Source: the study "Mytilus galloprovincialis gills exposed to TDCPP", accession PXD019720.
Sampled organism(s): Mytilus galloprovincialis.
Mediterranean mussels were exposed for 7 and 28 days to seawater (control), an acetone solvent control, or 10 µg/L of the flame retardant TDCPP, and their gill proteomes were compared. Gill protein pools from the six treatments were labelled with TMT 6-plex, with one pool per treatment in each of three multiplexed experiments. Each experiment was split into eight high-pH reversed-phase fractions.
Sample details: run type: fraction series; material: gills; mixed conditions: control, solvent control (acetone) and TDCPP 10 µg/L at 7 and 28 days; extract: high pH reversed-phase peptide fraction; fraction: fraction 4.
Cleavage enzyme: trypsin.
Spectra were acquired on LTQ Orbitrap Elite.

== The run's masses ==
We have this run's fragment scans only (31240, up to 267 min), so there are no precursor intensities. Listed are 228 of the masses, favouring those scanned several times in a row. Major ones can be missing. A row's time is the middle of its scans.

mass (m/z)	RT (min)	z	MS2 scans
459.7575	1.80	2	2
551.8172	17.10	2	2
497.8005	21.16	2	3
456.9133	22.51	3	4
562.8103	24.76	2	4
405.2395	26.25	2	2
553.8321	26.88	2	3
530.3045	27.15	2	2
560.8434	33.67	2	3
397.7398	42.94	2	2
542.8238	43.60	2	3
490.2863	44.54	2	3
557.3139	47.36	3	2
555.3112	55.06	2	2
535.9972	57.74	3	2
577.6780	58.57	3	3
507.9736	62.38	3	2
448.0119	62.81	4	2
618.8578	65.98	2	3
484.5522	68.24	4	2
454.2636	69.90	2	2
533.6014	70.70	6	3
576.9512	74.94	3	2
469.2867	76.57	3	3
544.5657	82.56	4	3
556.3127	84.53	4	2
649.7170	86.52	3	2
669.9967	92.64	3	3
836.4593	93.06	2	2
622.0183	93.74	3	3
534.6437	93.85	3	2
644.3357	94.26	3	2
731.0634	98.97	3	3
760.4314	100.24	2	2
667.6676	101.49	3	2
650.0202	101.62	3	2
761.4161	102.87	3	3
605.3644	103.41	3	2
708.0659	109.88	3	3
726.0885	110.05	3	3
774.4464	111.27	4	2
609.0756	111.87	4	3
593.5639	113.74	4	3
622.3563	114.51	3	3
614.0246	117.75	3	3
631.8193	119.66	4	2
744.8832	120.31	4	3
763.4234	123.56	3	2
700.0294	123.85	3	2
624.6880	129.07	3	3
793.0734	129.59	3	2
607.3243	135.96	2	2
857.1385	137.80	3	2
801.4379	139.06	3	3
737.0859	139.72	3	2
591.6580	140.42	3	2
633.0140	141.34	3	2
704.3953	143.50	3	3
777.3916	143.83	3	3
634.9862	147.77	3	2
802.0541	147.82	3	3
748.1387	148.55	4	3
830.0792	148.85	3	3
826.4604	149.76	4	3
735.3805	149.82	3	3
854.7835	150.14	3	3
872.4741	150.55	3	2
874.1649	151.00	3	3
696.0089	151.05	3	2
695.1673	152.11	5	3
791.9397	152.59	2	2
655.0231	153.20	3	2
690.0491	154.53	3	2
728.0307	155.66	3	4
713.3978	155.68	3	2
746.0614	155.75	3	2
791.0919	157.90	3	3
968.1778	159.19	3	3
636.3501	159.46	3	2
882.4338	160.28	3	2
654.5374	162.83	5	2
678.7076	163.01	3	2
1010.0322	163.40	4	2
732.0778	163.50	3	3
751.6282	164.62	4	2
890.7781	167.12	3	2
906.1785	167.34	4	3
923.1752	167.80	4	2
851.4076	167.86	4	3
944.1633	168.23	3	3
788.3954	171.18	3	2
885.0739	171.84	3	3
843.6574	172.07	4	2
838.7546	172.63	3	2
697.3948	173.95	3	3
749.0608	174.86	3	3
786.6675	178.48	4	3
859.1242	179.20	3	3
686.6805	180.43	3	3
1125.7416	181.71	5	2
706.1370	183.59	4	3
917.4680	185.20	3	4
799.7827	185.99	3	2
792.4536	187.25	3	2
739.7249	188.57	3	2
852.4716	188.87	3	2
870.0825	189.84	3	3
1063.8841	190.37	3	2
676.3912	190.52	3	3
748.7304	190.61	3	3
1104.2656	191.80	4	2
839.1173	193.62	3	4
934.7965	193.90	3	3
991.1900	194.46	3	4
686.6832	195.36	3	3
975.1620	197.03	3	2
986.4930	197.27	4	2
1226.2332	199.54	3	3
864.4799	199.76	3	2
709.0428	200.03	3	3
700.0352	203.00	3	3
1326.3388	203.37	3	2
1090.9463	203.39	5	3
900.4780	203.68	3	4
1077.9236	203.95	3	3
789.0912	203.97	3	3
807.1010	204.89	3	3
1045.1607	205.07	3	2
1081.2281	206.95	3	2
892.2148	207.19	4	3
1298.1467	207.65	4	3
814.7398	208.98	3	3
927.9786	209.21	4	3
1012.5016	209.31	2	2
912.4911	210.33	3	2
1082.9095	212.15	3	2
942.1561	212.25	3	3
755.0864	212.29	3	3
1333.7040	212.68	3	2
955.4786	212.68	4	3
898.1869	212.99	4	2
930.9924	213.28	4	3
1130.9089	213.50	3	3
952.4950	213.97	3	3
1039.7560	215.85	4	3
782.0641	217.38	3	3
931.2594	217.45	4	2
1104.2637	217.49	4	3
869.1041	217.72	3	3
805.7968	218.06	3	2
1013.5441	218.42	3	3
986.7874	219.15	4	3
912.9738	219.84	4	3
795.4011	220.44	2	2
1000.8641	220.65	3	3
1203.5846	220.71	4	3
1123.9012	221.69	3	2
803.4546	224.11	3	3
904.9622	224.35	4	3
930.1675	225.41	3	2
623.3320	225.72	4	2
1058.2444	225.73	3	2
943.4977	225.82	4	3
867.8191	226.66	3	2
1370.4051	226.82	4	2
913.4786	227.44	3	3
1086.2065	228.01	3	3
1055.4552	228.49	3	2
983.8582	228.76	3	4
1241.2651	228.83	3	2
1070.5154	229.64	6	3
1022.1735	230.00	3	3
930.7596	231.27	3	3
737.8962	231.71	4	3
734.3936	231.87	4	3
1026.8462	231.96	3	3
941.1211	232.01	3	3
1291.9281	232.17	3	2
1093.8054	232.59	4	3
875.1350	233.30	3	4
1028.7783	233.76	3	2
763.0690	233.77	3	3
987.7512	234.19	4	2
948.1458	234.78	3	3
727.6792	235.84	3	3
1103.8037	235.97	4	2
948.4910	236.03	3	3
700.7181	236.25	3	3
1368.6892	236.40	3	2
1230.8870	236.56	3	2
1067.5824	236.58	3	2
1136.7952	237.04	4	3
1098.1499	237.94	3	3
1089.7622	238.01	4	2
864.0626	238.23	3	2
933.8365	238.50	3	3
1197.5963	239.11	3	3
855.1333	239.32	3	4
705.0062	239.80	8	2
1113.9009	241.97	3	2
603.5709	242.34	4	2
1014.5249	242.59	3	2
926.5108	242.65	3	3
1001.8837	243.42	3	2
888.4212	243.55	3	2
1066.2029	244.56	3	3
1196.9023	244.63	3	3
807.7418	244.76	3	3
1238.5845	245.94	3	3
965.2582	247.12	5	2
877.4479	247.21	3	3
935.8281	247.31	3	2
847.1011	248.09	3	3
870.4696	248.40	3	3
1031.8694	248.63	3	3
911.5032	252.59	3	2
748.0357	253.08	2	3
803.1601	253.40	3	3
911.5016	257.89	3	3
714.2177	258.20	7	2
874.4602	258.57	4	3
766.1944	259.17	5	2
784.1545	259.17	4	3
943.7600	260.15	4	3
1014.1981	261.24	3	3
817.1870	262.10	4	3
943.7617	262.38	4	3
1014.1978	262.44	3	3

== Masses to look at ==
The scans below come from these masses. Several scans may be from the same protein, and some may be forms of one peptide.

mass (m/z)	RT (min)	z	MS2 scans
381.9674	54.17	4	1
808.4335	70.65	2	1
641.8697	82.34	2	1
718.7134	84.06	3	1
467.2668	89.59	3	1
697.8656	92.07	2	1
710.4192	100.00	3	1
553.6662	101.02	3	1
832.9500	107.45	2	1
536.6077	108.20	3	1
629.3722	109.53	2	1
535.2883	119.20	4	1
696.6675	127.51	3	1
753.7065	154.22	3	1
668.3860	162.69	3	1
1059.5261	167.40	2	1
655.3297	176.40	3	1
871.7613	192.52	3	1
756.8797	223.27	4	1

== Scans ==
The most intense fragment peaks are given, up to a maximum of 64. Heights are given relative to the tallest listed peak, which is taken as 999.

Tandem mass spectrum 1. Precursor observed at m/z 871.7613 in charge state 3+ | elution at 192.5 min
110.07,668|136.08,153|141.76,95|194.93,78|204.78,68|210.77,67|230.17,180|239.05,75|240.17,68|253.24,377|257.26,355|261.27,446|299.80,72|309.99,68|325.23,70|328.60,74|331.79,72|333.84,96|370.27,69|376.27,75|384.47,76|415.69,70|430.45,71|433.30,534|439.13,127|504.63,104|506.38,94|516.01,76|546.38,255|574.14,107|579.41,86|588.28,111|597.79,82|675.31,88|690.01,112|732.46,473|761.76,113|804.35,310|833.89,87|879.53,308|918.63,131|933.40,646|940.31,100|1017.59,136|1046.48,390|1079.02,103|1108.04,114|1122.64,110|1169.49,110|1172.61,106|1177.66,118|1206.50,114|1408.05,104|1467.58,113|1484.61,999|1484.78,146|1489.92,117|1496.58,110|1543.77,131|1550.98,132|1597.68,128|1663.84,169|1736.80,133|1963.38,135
Peptide: (+229.16)-NEDSEELC(+57.02)YDLHFWIGK(+229.16)
Est. probability: 99%
Matched peaks: 376.27 = y1 | 433.30 = y2 | 546.38 = y3 | 732.46 = y4 | 879.53 = y5 | 588.28 = b3 | 675.31 = b4 | 804.35 = b5 | 933.40 = b6 | 1046.48 = b7 | 1206.50 = b8 | 1484.61 = b10 | 1597.68 = b11 | 1663.84 = y11-NH3 | 1467.58 = b10-NH3 | 439.13 = int(C(+57.02)YD) | 110.07 = immonium H | 136.08 = immonium Y | 230.17 = whole tag

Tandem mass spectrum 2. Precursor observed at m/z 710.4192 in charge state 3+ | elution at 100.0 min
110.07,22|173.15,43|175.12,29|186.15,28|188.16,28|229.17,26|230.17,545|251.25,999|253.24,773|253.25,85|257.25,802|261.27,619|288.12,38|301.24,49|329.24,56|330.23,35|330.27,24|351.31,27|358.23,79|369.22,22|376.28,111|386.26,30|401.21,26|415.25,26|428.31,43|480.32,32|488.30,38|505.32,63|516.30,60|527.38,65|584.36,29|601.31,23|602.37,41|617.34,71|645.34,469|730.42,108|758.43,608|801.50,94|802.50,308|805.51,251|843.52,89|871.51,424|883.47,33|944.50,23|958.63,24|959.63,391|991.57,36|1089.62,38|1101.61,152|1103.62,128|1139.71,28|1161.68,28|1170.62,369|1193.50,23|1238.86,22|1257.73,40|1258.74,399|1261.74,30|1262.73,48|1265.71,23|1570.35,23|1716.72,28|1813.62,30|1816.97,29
Peptide: (+229.16)-QGTELIPSDPK(+229.16)EK(+229.16)
Est. probability: 98%
Matched peaks: 376.28 = y1 | 505.32 = y2 | 959.63 = y4 | 480.32 = y4++ | 1258.74 = y7 | 358.23 = b1 | 415.25 = b2 | 516.30 = b3 | 645.34 = b4 | 758.43 = b5 | 871.51 = b6 | 1170.62 = b9 | 330.23 = a1 | 488.30 = a3 | 617.34 = a4 | 730.42 = a5 | 843.52 = a6 | 288.12 = int(GTE) | 401.21 = int(GTEL) | 584.36 = int(PK(+229.16)E) | 883.47 = int(PSDPK(+229.16)E) | 230.17 = whole tag

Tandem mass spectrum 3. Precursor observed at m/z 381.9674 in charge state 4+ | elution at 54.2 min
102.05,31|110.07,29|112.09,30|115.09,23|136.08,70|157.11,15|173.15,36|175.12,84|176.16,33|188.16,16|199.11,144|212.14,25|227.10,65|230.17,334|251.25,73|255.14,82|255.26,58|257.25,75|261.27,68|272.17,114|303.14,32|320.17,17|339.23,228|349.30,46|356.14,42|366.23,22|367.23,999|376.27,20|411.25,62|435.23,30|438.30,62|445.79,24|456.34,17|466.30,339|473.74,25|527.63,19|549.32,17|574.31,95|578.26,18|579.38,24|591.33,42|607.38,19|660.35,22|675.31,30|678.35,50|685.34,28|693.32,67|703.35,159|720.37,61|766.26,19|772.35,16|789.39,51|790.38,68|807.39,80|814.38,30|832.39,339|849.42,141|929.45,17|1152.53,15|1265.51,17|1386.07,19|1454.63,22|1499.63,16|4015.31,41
Peptide: (+229.16)-HVLPEEYRPR
Est. probability: 99%
Matched peaks: 175.12 = y1 | 272.17 = y2 | 591.33 = y4 | 720.37 = y5 | 849.42 = y6 | 473.74 = y7++ | 367.23 = b1 | 466.30 = b2 | 579.38 = b3 | 157.11 = y1-H2O | 255.14 = y2-NH3 | 411.25 = y3-NH3 | 574.31 = y4-NH3 | 703.35 = y5-NH3 | 832.39 = y6-NH3 | 929.45 = y7-NH3 | 339.23 = a1 | 438.30 = a2 | 199.11 = int(PE-CO) | 227.10 = int(PE) | 320.17 = int(YR) | 356.14 = int(PEE) | 578.26 = int(EEYR) | 675.31 = int(PEEYR) | 102.05 = immonium E | 110.07 = immonium H | 112.09 = immonium R-NH3 | 136.08 = immonium Y | 230.17 = whole tag

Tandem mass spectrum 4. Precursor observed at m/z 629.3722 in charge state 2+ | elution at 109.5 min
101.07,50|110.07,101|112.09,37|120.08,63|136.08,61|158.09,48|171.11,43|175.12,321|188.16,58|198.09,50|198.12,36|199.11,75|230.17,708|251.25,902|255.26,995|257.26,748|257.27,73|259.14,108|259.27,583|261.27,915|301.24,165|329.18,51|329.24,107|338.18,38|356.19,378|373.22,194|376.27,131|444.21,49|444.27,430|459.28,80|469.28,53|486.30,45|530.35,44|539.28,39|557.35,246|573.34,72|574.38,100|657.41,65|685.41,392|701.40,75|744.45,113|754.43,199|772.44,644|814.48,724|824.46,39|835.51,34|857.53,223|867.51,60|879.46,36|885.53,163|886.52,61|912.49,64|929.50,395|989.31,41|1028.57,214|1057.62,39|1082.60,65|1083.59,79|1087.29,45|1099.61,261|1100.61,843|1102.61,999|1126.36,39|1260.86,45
Peptide: (+229.16)-VDLQSLPTR
Est. probability: 99%
Matched peaks: 175.12 = y1 | 373.22 = y3 | 486.30 = y4 | 573.34 = y5 | 701.40 = y6 | 814.48 = y7 | 929.50 = y8 | 329.24 = b1 | 444.27 = b2 | 557.35 = b3 | 685.41 = b4 | 772.44 = b5 | 885.53 = b6 | 158.09 = y1-NH3 | 259.14 = y2-NH3 | 356.19 = y3-NH3 | 469.28 = y4-NH3 | 754.43 = b5-H2O | 867.51 = b6-H2O | 301.24 = a1 | 657.41 = a4 | 744.45 = a5 | 857.53 = a6 | 329.18 = int(LQS) | 444.21 = int(DLQS) | 101.07 = immonium Q | 112.09 = immonium R-NH3 | 230.17 = whole tag

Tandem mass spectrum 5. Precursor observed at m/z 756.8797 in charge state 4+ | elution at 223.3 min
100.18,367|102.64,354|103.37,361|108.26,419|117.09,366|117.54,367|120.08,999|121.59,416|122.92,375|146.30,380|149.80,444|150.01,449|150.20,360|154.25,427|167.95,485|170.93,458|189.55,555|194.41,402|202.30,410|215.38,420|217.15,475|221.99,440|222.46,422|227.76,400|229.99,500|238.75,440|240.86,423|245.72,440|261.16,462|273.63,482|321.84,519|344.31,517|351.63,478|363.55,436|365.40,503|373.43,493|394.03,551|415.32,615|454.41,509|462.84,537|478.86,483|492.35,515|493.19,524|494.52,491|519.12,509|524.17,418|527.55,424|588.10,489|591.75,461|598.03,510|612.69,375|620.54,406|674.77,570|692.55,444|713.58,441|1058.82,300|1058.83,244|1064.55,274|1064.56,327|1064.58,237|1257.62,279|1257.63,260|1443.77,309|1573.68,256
Peptide: unassigned

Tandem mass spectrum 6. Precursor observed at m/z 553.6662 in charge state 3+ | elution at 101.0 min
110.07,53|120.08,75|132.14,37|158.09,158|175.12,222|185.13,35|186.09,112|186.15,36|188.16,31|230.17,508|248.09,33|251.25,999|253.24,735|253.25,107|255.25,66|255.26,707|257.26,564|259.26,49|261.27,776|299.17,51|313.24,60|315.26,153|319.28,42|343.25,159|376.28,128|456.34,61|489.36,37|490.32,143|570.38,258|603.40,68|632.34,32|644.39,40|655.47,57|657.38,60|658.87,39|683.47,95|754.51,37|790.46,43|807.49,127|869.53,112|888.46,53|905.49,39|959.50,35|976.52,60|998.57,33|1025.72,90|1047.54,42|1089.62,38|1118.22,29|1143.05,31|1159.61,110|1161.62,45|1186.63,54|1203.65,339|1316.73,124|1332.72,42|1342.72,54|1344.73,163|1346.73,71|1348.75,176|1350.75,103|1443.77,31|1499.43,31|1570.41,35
Peptide: (+229.16)-LIGGLADEK(+229.16)ER
Est. probability: 99%
Matched peaks: 175.12 = y1 | 790.46 = y4 | 905.49 = y5 | 976.52 = y6 | 1089.62 = y7 | 1203.65 = y9 | 1316.73 = y10 | 658.87 = y10++ | 343.25 = b1 | 456.34 = b2 | 570.38 = b4 | 683.47 = b5 | 754.51 = b6 | 869.53 = b7 | 998.57 = b8 | 158.09 = y1-NH3 | 644.39 = y3-NH3 | 888.46 = y5-NH3 | 959.50 = y6-NH3 | 1186.63 = y9-NH3 | 315.26 = a1 | 655.47 = a5 | 299.17 = int(GGLA) | 230.17 = whole tag

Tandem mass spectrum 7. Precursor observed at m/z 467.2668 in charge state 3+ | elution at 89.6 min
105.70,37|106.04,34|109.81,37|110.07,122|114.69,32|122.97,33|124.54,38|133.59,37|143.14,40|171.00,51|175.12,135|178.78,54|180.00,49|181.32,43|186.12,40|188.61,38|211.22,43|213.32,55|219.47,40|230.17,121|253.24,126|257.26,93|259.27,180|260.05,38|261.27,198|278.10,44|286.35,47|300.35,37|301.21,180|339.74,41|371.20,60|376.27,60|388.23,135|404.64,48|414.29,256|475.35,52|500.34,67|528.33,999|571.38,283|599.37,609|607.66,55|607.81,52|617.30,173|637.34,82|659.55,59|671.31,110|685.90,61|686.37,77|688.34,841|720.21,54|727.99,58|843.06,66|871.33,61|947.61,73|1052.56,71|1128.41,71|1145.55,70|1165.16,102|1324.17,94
Peptide: (+229.16)-ALNAIANDNVR
Est. probability: 99%
Matched peaks: 175.12 = y1 | 388.23 = y3 | 617.30 = y5 | 688.34 = y6 | 301.21 = b1 | 414.29 = b2 | 528.33 = b3 | 599.37 = b4 | 371.20 = y3-NH3 | 671.31 = y6-NH3 | 500.34 = a3 | 571.38 = a4 | 230.17 = whole tag

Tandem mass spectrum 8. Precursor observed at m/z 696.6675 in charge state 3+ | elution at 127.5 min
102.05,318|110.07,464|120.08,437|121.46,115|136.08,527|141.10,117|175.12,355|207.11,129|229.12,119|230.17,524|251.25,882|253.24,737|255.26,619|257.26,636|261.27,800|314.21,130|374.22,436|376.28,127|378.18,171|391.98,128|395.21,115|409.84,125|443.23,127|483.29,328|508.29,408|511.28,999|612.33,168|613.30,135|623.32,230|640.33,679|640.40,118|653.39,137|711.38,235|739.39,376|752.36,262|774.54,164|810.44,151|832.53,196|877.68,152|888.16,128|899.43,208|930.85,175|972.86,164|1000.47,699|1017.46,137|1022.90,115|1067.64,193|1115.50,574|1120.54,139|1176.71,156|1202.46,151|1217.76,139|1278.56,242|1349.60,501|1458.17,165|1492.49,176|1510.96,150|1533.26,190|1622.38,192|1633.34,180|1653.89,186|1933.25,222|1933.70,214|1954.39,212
Peptide: unidentified

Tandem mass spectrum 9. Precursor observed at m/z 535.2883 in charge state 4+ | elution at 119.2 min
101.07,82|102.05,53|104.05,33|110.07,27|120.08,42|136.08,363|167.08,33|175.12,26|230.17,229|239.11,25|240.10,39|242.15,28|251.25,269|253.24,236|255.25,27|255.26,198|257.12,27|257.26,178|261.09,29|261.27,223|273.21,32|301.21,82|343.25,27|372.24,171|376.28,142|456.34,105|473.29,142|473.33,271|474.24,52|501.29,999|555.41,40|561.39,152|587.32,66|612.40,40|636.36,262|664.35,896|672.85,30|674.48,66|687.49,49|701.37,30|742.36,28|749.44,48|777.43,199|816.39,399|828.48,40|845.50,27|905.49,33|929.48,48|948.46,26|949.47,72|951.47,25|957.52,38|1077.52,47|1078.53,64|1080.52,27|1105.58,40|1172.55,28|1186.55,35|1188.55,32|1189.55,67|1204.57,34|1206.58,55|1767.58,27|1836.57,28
Peptide: (+229.16)-AAEYLQQMESERPK(+229.16)
Est. probability: 99%
Matched peaks: 376.28 = y1 | 473.33 = y2 | 845.50 = y5 | 1105.58 = y7 | 301.21 = b1 | 372.24 = b2 | 501.29 = b3 | 664.35 = b4 | 777.43 = b5 | 905.49 = b6 | 612.40 = y3-NH3 | 828.48 = y5-NH3 | 957.52 = y6-NH3 | 672.85 = y9-NH3++ | 273.21 = a1 | 473.29 = a3 | 636.36 = a4 | 749.44 = a5 | 242.15 = int(LQ) | 257.12 = int(QQ) | 261.09 = int(ME) | 101.07 = immonium Q | 102.05 = immonium E | 104.05 = immonium M | 136.08 = immonium Y | 230.17 = whole tag

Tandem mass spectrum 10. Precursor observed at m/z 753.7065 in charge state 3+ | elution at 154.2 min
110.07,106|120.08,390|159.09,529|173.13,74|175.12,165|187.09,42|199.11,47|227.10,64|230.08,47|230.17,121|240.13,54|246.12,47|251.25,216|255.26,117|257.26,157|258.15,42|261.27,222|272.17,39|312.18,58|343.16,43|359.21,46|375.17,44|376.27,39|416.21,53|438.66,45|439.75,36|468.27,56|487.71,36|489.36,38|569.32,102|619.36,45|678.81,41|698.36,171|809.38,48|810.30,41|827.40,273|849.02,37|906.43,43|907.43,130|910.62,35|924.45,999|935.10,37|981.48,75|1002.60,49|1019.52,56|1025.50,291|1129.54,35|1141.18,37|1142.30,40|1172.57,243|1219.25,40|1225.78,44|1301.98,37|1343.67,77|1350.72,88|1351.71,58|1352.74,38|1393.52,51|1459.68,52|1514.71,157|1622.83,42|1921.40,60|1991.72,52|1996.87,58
Peptide: LSWTGSIGDGLFTPEETGVHR
Est. probability: 99%
Matched peaks: 175.12 = y1 | 312.18 = y2 | 468.27 = y4 | 569.32 = y5 | 698.36 = y6 | 827.40 = y7 | 924.45 = y8 | 1025.50 = y9 | 1172.57 = y10 | 906.43 = y8-H2O | 907.43 = y8-NH3 | 173.13 = a2 | 359.21 = a3 | 199.11 = int(TP) | 227.10 = int(PE) | 230.08 = int(GDG) | 240.13 = int(GSI-H2O) | 258.15 = int(GSI) | 343.16 = int(IGDG) | 375.17 = int(SWT) | 110.07 = immonium H | 120.08 = immonium F | 159.09 = immonium W

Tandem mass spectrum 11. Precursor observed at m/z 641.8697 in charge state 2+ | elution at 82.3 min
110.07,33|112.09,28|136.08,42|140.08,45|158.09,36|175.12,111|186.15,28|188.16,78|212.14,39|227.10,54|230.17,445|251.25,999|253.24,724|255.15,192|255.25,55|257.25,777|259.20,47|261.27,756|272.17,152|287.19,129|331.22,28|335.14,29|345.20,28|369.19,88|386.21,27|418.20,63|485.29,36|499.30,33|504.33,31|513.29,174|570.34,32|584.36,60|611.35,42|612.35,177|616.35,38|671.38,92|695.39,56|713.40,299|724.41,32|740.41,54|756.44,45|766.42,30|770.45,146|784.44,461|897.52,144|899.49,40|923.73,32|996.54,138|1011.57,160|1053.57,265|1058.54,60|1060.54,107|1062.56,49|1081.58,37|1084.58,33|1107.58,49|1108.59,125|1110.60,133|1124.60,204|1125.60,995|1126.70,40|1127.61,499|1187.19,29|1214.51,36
Peptide: (+229.16)-GPEVTALNPR
Est. probability: 99%
Matched peaks: 175.12 = y1 | 272.17 = y2 | 386.21 = y3 | 499.30 = y4 | 570.34 = y5 | 671.38 = y6 | 770.45 = y7 | 899.49 = y8 | 996.54 = y9 | 287.19 = b1 | 513.29 = b3 | 612.35 = b4 | 713.40 = b5 | 784.44 = b6 | 897.52 = b7 | 1011.57 = b8 | 158.09 = y1-NH3 | 255.15 = y2-NH3 | 369.19 = y3-NH3 | 695.39 = b5-H2O | 766.42 = b6-H2O | 259.20 = a1 | 485.29 = a3 | 584.36 = a4 | 756.44 = a6 | 112.09 = immonium R-NH3 | 230.17 = whole tag

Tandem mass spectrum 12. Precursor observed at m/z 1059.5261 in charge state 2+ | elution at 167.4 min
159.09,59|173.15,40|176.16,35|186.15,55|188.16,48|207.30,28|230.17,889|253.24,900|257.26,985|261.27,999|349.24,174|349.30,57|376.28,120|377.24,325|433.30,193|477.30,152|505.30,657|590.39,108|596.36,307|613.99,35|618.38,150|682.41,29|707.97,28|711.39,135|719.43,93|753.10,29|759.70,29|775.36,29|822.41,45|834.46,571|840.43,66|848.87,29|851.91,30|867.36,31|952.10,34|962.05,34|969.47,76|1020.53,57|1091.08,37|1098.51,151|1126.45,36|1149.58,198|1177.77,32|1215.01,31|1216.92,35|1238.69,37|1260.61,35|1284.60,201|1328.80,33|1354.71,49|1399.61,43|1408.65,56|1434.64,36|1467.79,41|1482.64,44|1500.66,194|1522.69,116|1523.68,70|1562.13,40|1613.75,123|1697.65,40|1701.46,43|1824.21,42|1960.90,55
Peptide: (+229.16)-FQITDWEEEDYGK(+229.16)
Est. probability: 99%
Matched peaks: 376.28 = y1 | 433.30 = y2 | 596.36 = y3 | 711.39 = y4 | 840.43 = y5 | 969.47 = y6 | 1098.51 = y7 | 1284.60 = y8 | 1399.61 = y9 | 1500.66 = y10 | 1613.75 = y11 | 377.24 = b1 | 505.30 = b2 | 618.38 = b3 | 719.43 = b4 | 834.46 = b5 | 1020.53 = b6 | 1149.58 = b7 | 1522.69 = b10 | 822.41 = y5-H2O | 1260.61 = b8-H2O | 349.24 = a1 | 477.30 = a2 | 590.39 = a3 | 159.09 = immonium W | 230.17 = whole tag

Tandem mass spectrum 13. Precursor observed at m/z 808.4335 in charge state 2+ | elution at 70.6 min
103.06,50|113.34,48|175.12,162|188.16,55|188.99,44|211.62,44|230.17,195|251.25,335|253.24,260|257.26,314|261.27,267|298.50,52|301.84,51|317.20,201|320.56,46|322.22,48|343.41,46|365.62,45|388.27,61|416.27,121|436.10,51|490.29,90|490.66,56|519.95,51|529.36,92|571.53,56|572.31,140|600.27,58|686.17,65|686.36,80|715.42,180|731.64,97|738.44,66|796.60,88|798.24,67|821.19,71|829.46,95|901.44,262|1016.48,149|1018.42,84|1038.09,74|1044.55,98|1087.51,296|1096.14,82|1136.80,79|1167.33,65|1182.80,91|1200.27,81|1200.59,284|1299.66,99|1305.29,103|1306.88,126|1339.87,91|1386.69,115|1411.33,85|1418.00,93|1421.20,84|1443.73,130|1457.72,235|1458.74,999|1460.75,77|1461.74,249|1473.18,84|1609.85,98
Peptide: (+229.16)-SVIADNTNPSAAAR
Est. probability: 99%
Matched peaks: 175.12 = y1 | 572.31 = y6 | 686.36 = y7 | 901.44 = y9 | 1016.48 = y10 | 1087.51 = y11 | 1200.59 = y12 | 317.20 = b1 | 416.27 = b2 | 529.36 = b3 | 715.42 = b5 | 829.46 = b6 | 1044.55 = b8 | 1299.66 = b11 | 388.27 = a2 | 230.17 = whole tag

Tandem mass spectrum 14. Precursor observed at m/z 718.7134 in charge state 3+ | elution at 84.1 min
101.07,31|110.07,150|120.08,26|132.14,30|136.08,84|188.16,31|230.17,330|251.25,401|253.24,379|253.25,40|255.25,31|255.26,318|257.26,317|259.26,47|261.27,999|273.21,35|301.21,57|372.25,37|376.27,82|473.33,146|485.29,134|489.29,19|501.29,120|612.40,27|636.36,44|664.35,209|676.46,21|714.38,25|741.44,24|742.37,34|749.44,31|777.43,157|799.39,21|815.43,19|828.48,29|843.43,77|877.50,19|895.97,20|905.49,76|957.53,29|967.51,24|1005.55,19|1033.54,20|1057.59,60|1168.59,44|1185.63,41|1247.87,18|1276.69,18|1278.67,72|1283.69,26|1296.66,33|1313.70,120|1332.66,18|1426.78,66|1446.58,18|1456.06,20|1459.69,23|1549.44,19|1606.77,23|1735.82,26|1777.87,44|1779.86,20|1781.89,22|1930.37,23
Relative to scan 9, the neutral mass is about 15.99 Da heavier. Recurring here: that scan's b1, b2, b3, b4, b5, b6, y1 and y2.
Peptide: (+229.16)-AAEYLQQM(+15.99)ESERPK(+229.16)
Est. probability: 99%
Matched peaks: 376.27 = y1 | 473.33 = y2 | 301.21 = b1 | 372.25 = b2 | 501.29 = b3 | 664.35 = b4 | 777.43 = b5 | 905.49 = b6 | 1033.54 = b7 | 612.40 = y3-NH3 | 741.44 = y4-NH3 | 828.48 = y5-NH3 | 1057.59 = y7-CH4SO | 1185.63 = y8-CH4SO | 1313.70 = y9-CH4SO | 1426.78 = y10-CH4SO | 1332.66 = b10-CH4SO | 273.21 = a1 | 636.36 = a4 | 749.44 = a5 | 877.50 = a6 | 1005.55 = a7 | 101.07 = immonium Q | 136.08 = immonium Y | 230.17 = whole tag

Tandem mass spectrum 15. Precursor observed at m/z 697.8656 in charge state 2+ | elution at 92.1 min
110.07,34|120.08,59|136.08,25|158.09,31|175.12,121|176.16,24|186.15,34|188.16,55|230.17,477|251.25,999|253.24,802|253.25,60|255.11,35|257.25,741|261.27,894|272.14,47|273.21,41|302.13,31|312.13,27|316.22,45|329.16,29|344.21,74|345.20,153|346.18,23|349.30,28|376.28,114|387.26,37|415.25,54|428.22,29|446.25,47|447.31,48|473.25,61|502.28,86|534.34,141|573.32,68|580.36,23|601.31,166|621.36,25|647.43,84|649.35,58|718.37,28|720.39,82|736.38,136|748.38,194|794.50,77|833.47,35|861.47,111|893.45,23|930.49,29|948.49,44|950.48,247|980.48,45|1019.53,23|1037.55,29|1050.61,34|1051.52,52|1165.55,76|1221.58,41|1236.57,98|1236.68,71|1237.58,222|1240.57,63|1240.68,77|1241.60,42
Peptide: (+229.16)-NASFSVDVGNR
Est. probability: 99%
Matched peaks: 175.12 = y1 | 346.18 = y3 | 893.45 = y8 | 980.48 = y9 | 1051.52 = y10 | 344.21 = b1 | 415.25 = b2 | 502.28 = b3 | 649.35 = b4 | 736.38 = b5 | 950.48 = b7 | 158.09 = y1-NH3 | 272.14 = y2-NH3 | 329.16 = y3-NH3 | 428.22 = y4-NH3 | 718.37 = b5-H2O | 316.22 = a1 | 387.26 = a2 | 621.36 = a4 | 120.08 = immonium F | 230.17 = whole tag
Further peaks fit a co-eluting peptide: (+229.16)-DQQFISAK(+229.16), charge 2, m/z 697.91; its peaks: 376.28 = y1 | 447.31 = y2 | 473.25 = b2 | 534.34 = y3 | 601.31 = b3 | 647.43 = y4 | 748.38 = b4 | 794.50 = y5 | 861.47 = b5 | 948.49 = b6 | 1050.61 = y7

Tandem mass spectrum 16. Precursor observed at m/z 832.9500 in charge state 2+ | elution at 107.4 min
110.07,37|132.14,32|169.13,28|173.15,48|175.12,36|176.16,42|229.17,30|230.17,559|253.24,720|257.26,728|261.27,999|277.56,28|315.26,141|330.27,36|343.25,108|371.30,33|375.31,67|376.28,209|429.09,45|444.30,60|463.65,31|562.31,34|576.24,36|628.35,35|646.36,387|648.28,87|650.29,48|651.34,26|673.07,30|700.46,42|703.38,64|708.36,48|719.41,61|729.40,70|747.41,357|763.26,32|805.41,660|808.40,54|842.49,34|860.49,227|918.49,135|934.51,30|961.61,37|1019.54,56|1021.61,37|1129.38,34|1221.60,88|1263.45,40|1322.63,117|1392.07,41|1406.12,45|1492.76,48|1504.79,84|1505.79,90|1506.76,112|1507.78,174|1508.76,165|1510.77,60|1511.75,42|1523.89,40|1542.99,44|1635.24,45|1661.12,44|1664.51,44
Peptide: (+229.16)-LTSDTLPGC(+57.02)DK(+229.16)
Est. probability: 99%
Matched peaks: 376.28 = y1 | 651.34 = y3 | 708.36 = y4 | 805.41 = y5 | 918.49 = y6 | 1019.54 = y7 | 1221.60 = y9 | 343.25 = b1 | 444.30 = b2 | 646.36 = b4 | 747.41 = b5 | 860.49 = b6 | 628.35 = b4-H2O | 729.40 = b5-H2O | 842.49 = b6-H2O | 315.26 = a1 | 719.41 = a5 | 230.17 = whole tag

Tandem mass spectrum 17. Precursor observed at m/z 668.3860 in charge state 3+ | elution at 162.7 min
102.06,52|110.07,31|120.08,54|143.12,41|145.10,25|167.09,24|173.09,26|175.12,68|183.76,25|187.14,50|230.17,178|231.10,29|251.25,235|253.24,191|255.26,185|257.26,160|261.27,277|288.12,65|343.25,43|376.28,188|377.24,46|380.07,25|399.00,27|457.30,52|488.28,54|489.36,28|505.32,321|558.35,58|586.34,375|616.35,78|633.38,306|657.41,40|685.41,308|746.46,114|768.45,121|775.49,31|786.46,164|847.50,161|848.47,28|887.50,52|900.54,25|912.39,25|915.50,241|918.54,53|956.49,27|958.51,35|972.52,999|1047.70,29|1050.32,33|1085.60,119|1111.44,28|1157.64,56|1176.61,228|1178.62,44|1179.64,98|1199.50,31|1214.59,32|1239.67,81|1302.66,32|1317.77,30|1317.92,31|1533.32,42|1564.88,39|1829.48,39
Peptide: (+229.16)-LNEVTEGIATLQEK(+229.16)
Est. probability: 99%
Matched peaks: 376.28 = y1 | 505.32 = y2 | 633.38 = y3 | 746.46 = y4 | 918.54 = y6 | 343.25 = b1 | 457.30 = b2 | 586.34 = b3 | 685.41 = b4 | 786.46 = b5 | 915.50 = b6 | 972.52 = b7 | 1085.60 = b8 | 616.35 = y3-NH3 | 900.54 = y6-H2O | 768.45 = b5-H2O | 1239.67 = b10-H2O | 558.35 = a3 | 657.41 = a4 | 887.50 = a6 | 145.10 = int(AT-CO) | 173.09 = int(AT) | 231.10 = int(TE) | 288.12 = int(TEG) | 102.06 = immonium E | 230.17 = whole tag

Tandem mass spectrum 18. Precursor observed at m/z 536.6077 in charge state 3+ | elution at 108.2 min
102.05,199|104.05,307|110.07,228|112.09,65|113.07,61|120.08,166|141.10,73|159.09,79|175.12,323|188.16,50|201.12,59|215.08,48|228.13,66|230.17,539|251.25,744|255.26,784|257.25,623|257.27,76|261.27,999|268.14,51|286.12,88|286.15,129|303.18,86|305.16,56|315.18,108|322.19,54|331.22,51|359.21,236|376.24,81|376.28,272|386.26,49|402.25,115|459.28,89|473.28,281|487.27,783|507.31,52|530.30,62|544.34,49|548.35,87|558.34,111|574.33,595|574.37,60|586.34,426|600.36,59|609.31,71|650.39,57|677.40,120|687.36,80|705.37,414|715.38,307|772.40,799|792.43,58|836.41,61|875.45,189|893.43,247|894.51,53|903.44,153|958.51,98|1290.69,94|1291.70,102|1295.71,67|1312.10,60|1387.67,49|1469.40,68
Peptide: (+229.16)-EQVEGMMTAVQR
Est. probability: 99%
Matched peaks: 175.12 = y1 | 303.18 = y2 | 402.25 = y3 | 473.28 = y4 | 574.33 = y5 | 705.37 = y6 | 836.41 = y7 | 893.43 = y8 | 359.21 = b1 | 487.27 = b2 | 586.34 = b3 | 715.38 = b4 | 772.40 = b5 | 903.44 = b6 | 286.15 = y2-NH3 | 687.36 = y6-H2O | 331.22 = a1 | 459.28 = a2 | 558.34 = a3 | 875.45 = a6 | 228.13 = int(QV) | 102.05 = immonium E | 104.05 = immonium M | 112.09 = immonium R-NH3 | 230.17 = whole tag

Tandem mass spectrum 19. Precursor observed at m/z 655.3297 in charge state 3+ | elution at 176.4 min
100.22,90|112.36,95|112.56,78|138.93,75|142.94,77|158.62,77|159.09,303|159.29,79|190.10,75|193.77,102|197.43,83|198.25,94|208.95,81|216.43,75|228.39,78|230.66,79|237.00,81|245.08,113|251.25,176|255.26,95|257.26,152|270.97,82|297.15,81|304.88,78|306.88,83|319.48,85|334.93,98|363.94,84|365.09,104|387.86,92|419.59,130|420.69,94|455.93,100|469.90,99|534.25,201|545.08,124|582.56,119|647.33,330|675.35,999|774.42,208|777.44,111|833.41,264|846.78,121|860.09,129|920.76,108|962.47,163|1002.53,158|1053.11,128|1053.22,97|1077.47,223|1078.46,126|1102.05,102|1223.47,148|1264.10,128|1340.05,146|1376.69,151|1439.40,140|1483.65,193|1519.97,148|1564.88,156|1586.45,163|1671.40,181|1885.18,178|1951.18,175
Peptide: (+229.16)-TTQDVLDEWLAC(+57.02)QR
Est. probability: 99%
Matched peaks: 534.25 = y4 | 647.33 = y5 | 833.41 = y6 | 962.47 = y7 | 1077.47 = y8 | 675.35 = b4 | 774.42 = b5 | 1002.53 = b7 | 159.09 = immonium W

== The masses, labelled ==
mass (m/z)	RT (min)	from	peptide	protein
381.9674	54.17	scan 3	(+229.16)-HVLPEEYRPR	Actin-modulator (A0A8B6HGI4)
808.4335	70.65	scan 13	(+229.16)-SVIADNTNPSAAAR	Bifunctional polynucleotide phosphatase/kinase (A0A8B6GZQ1)
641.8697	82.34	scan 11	(+229.16)-GPEVTALNPR	Glutathione S-transferase (A0A8B6BF20)
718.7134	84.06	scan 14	(+229.16)-AAEYLQQM(+15.99)ESERPK(+229.16)	Actin-modulator (A0A8B6HGI4)
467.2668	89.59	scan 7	(+229.16)-ALNAIANDNVR	Filamin (A0A8B6DL76)
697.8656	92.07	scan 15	(+229.16)-NASFSVDVGNR	Filamin (A0A8B6DL76)
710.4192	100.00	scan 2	(+229.16)-QGTELIPSDPK(+229.16)EK(+229.16)	Glutathione S-transferase (A0A8B6BF20)
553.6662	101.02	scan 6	(+229.16)-LIGGLADEK(+229.16)ER	Dynein heavy chain, axonemal (A0A8B6GFB5)
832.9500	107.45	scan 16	(+229.16)-LTSDTLPGC(+57.02)DK(+229.16)	Bifunctional polynucleotide phosphatase/kinase (A0A8B6GZQ1)
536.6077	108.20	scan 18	(+229.16)-EQVEGMMTAVQR	Cadherin EGF LAG seven-pass G-type receptor 1 (A0A8B6F1B6)
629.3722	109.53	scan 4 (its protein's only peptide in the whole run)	(+229.16)-VDLQSLPTR	Protein dpy-30 homolog (A0A8B6BZA3) (rests on one peptide)
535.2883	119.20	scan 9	(+229.16)-AAEYLQQMESERPK(+229.16)	Actin-modulator (A0A8B6HGI4)
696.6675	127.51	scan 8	no label	-
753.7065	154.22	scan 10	LSWTGSIGDGLFTPEETGVHR	Filamin (A0A8B6DL76)
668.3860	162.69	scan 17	(+229.16)-LNEVTEGIATLQEK(+229.16)	Dynein heavy chain, axonemal (A0A8B6GFB5)
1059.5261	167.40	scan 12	(+229.16)-FQITDWEEEDYGK(+229.16)	Actin-modulator (A0A8B6HGI4)
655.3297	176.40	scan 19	(+229.16)-TTQDVLDEWLAC(+57.02)QR	Dynein heavy chain, axonemal (A0A8B6GFB5)
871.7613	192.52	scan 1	(+229.16)-NEDSEELC(+57.02)YDLHFWIGK(+229.16)	Actin-modulator (A0A8B6HGI4)
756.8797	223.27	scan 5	no label	-

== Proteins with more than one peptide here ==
- Scans 1, 3, 9, 12 and 14: 4 peptides of Actin-modulator (MGAL_10B082711, A0A8B6HGI4). These scans cover residues 56-68, 84-100, 159-168 and 220-233 of its 367 residues.
- Scans 2 and 11: 2 peptides of Glutathione S-transferase (MGAL_10B042875, A0A8B6BF20). These scans cover residues 43-52 and 82-94 of its 228 residues.
- Scans 6, 17 and 19: 3 peptides of Dynein heavy chain, axonemal (MGAL_10B021049, A0A8B6GFB5). These scans cover residues 1174-1187, 3033-3046 and 3074-3084 of its 3088 residues.
- Scans 7, 10 and 15: 3 peptides of Filamin (MGAL_10B000650, A0A8B6DL76). These scans cover residues 92-102, 391-411 and 1565-1575 of its 2050 residues.
- Scans 13 and 16: 2 peptides of Bifunctional polynucleotide phosphatase/kinase (MGAL_10B068040, A0A8B6GZQ1). These scans cover residues 47-57 and 306-319 of its 412 residues.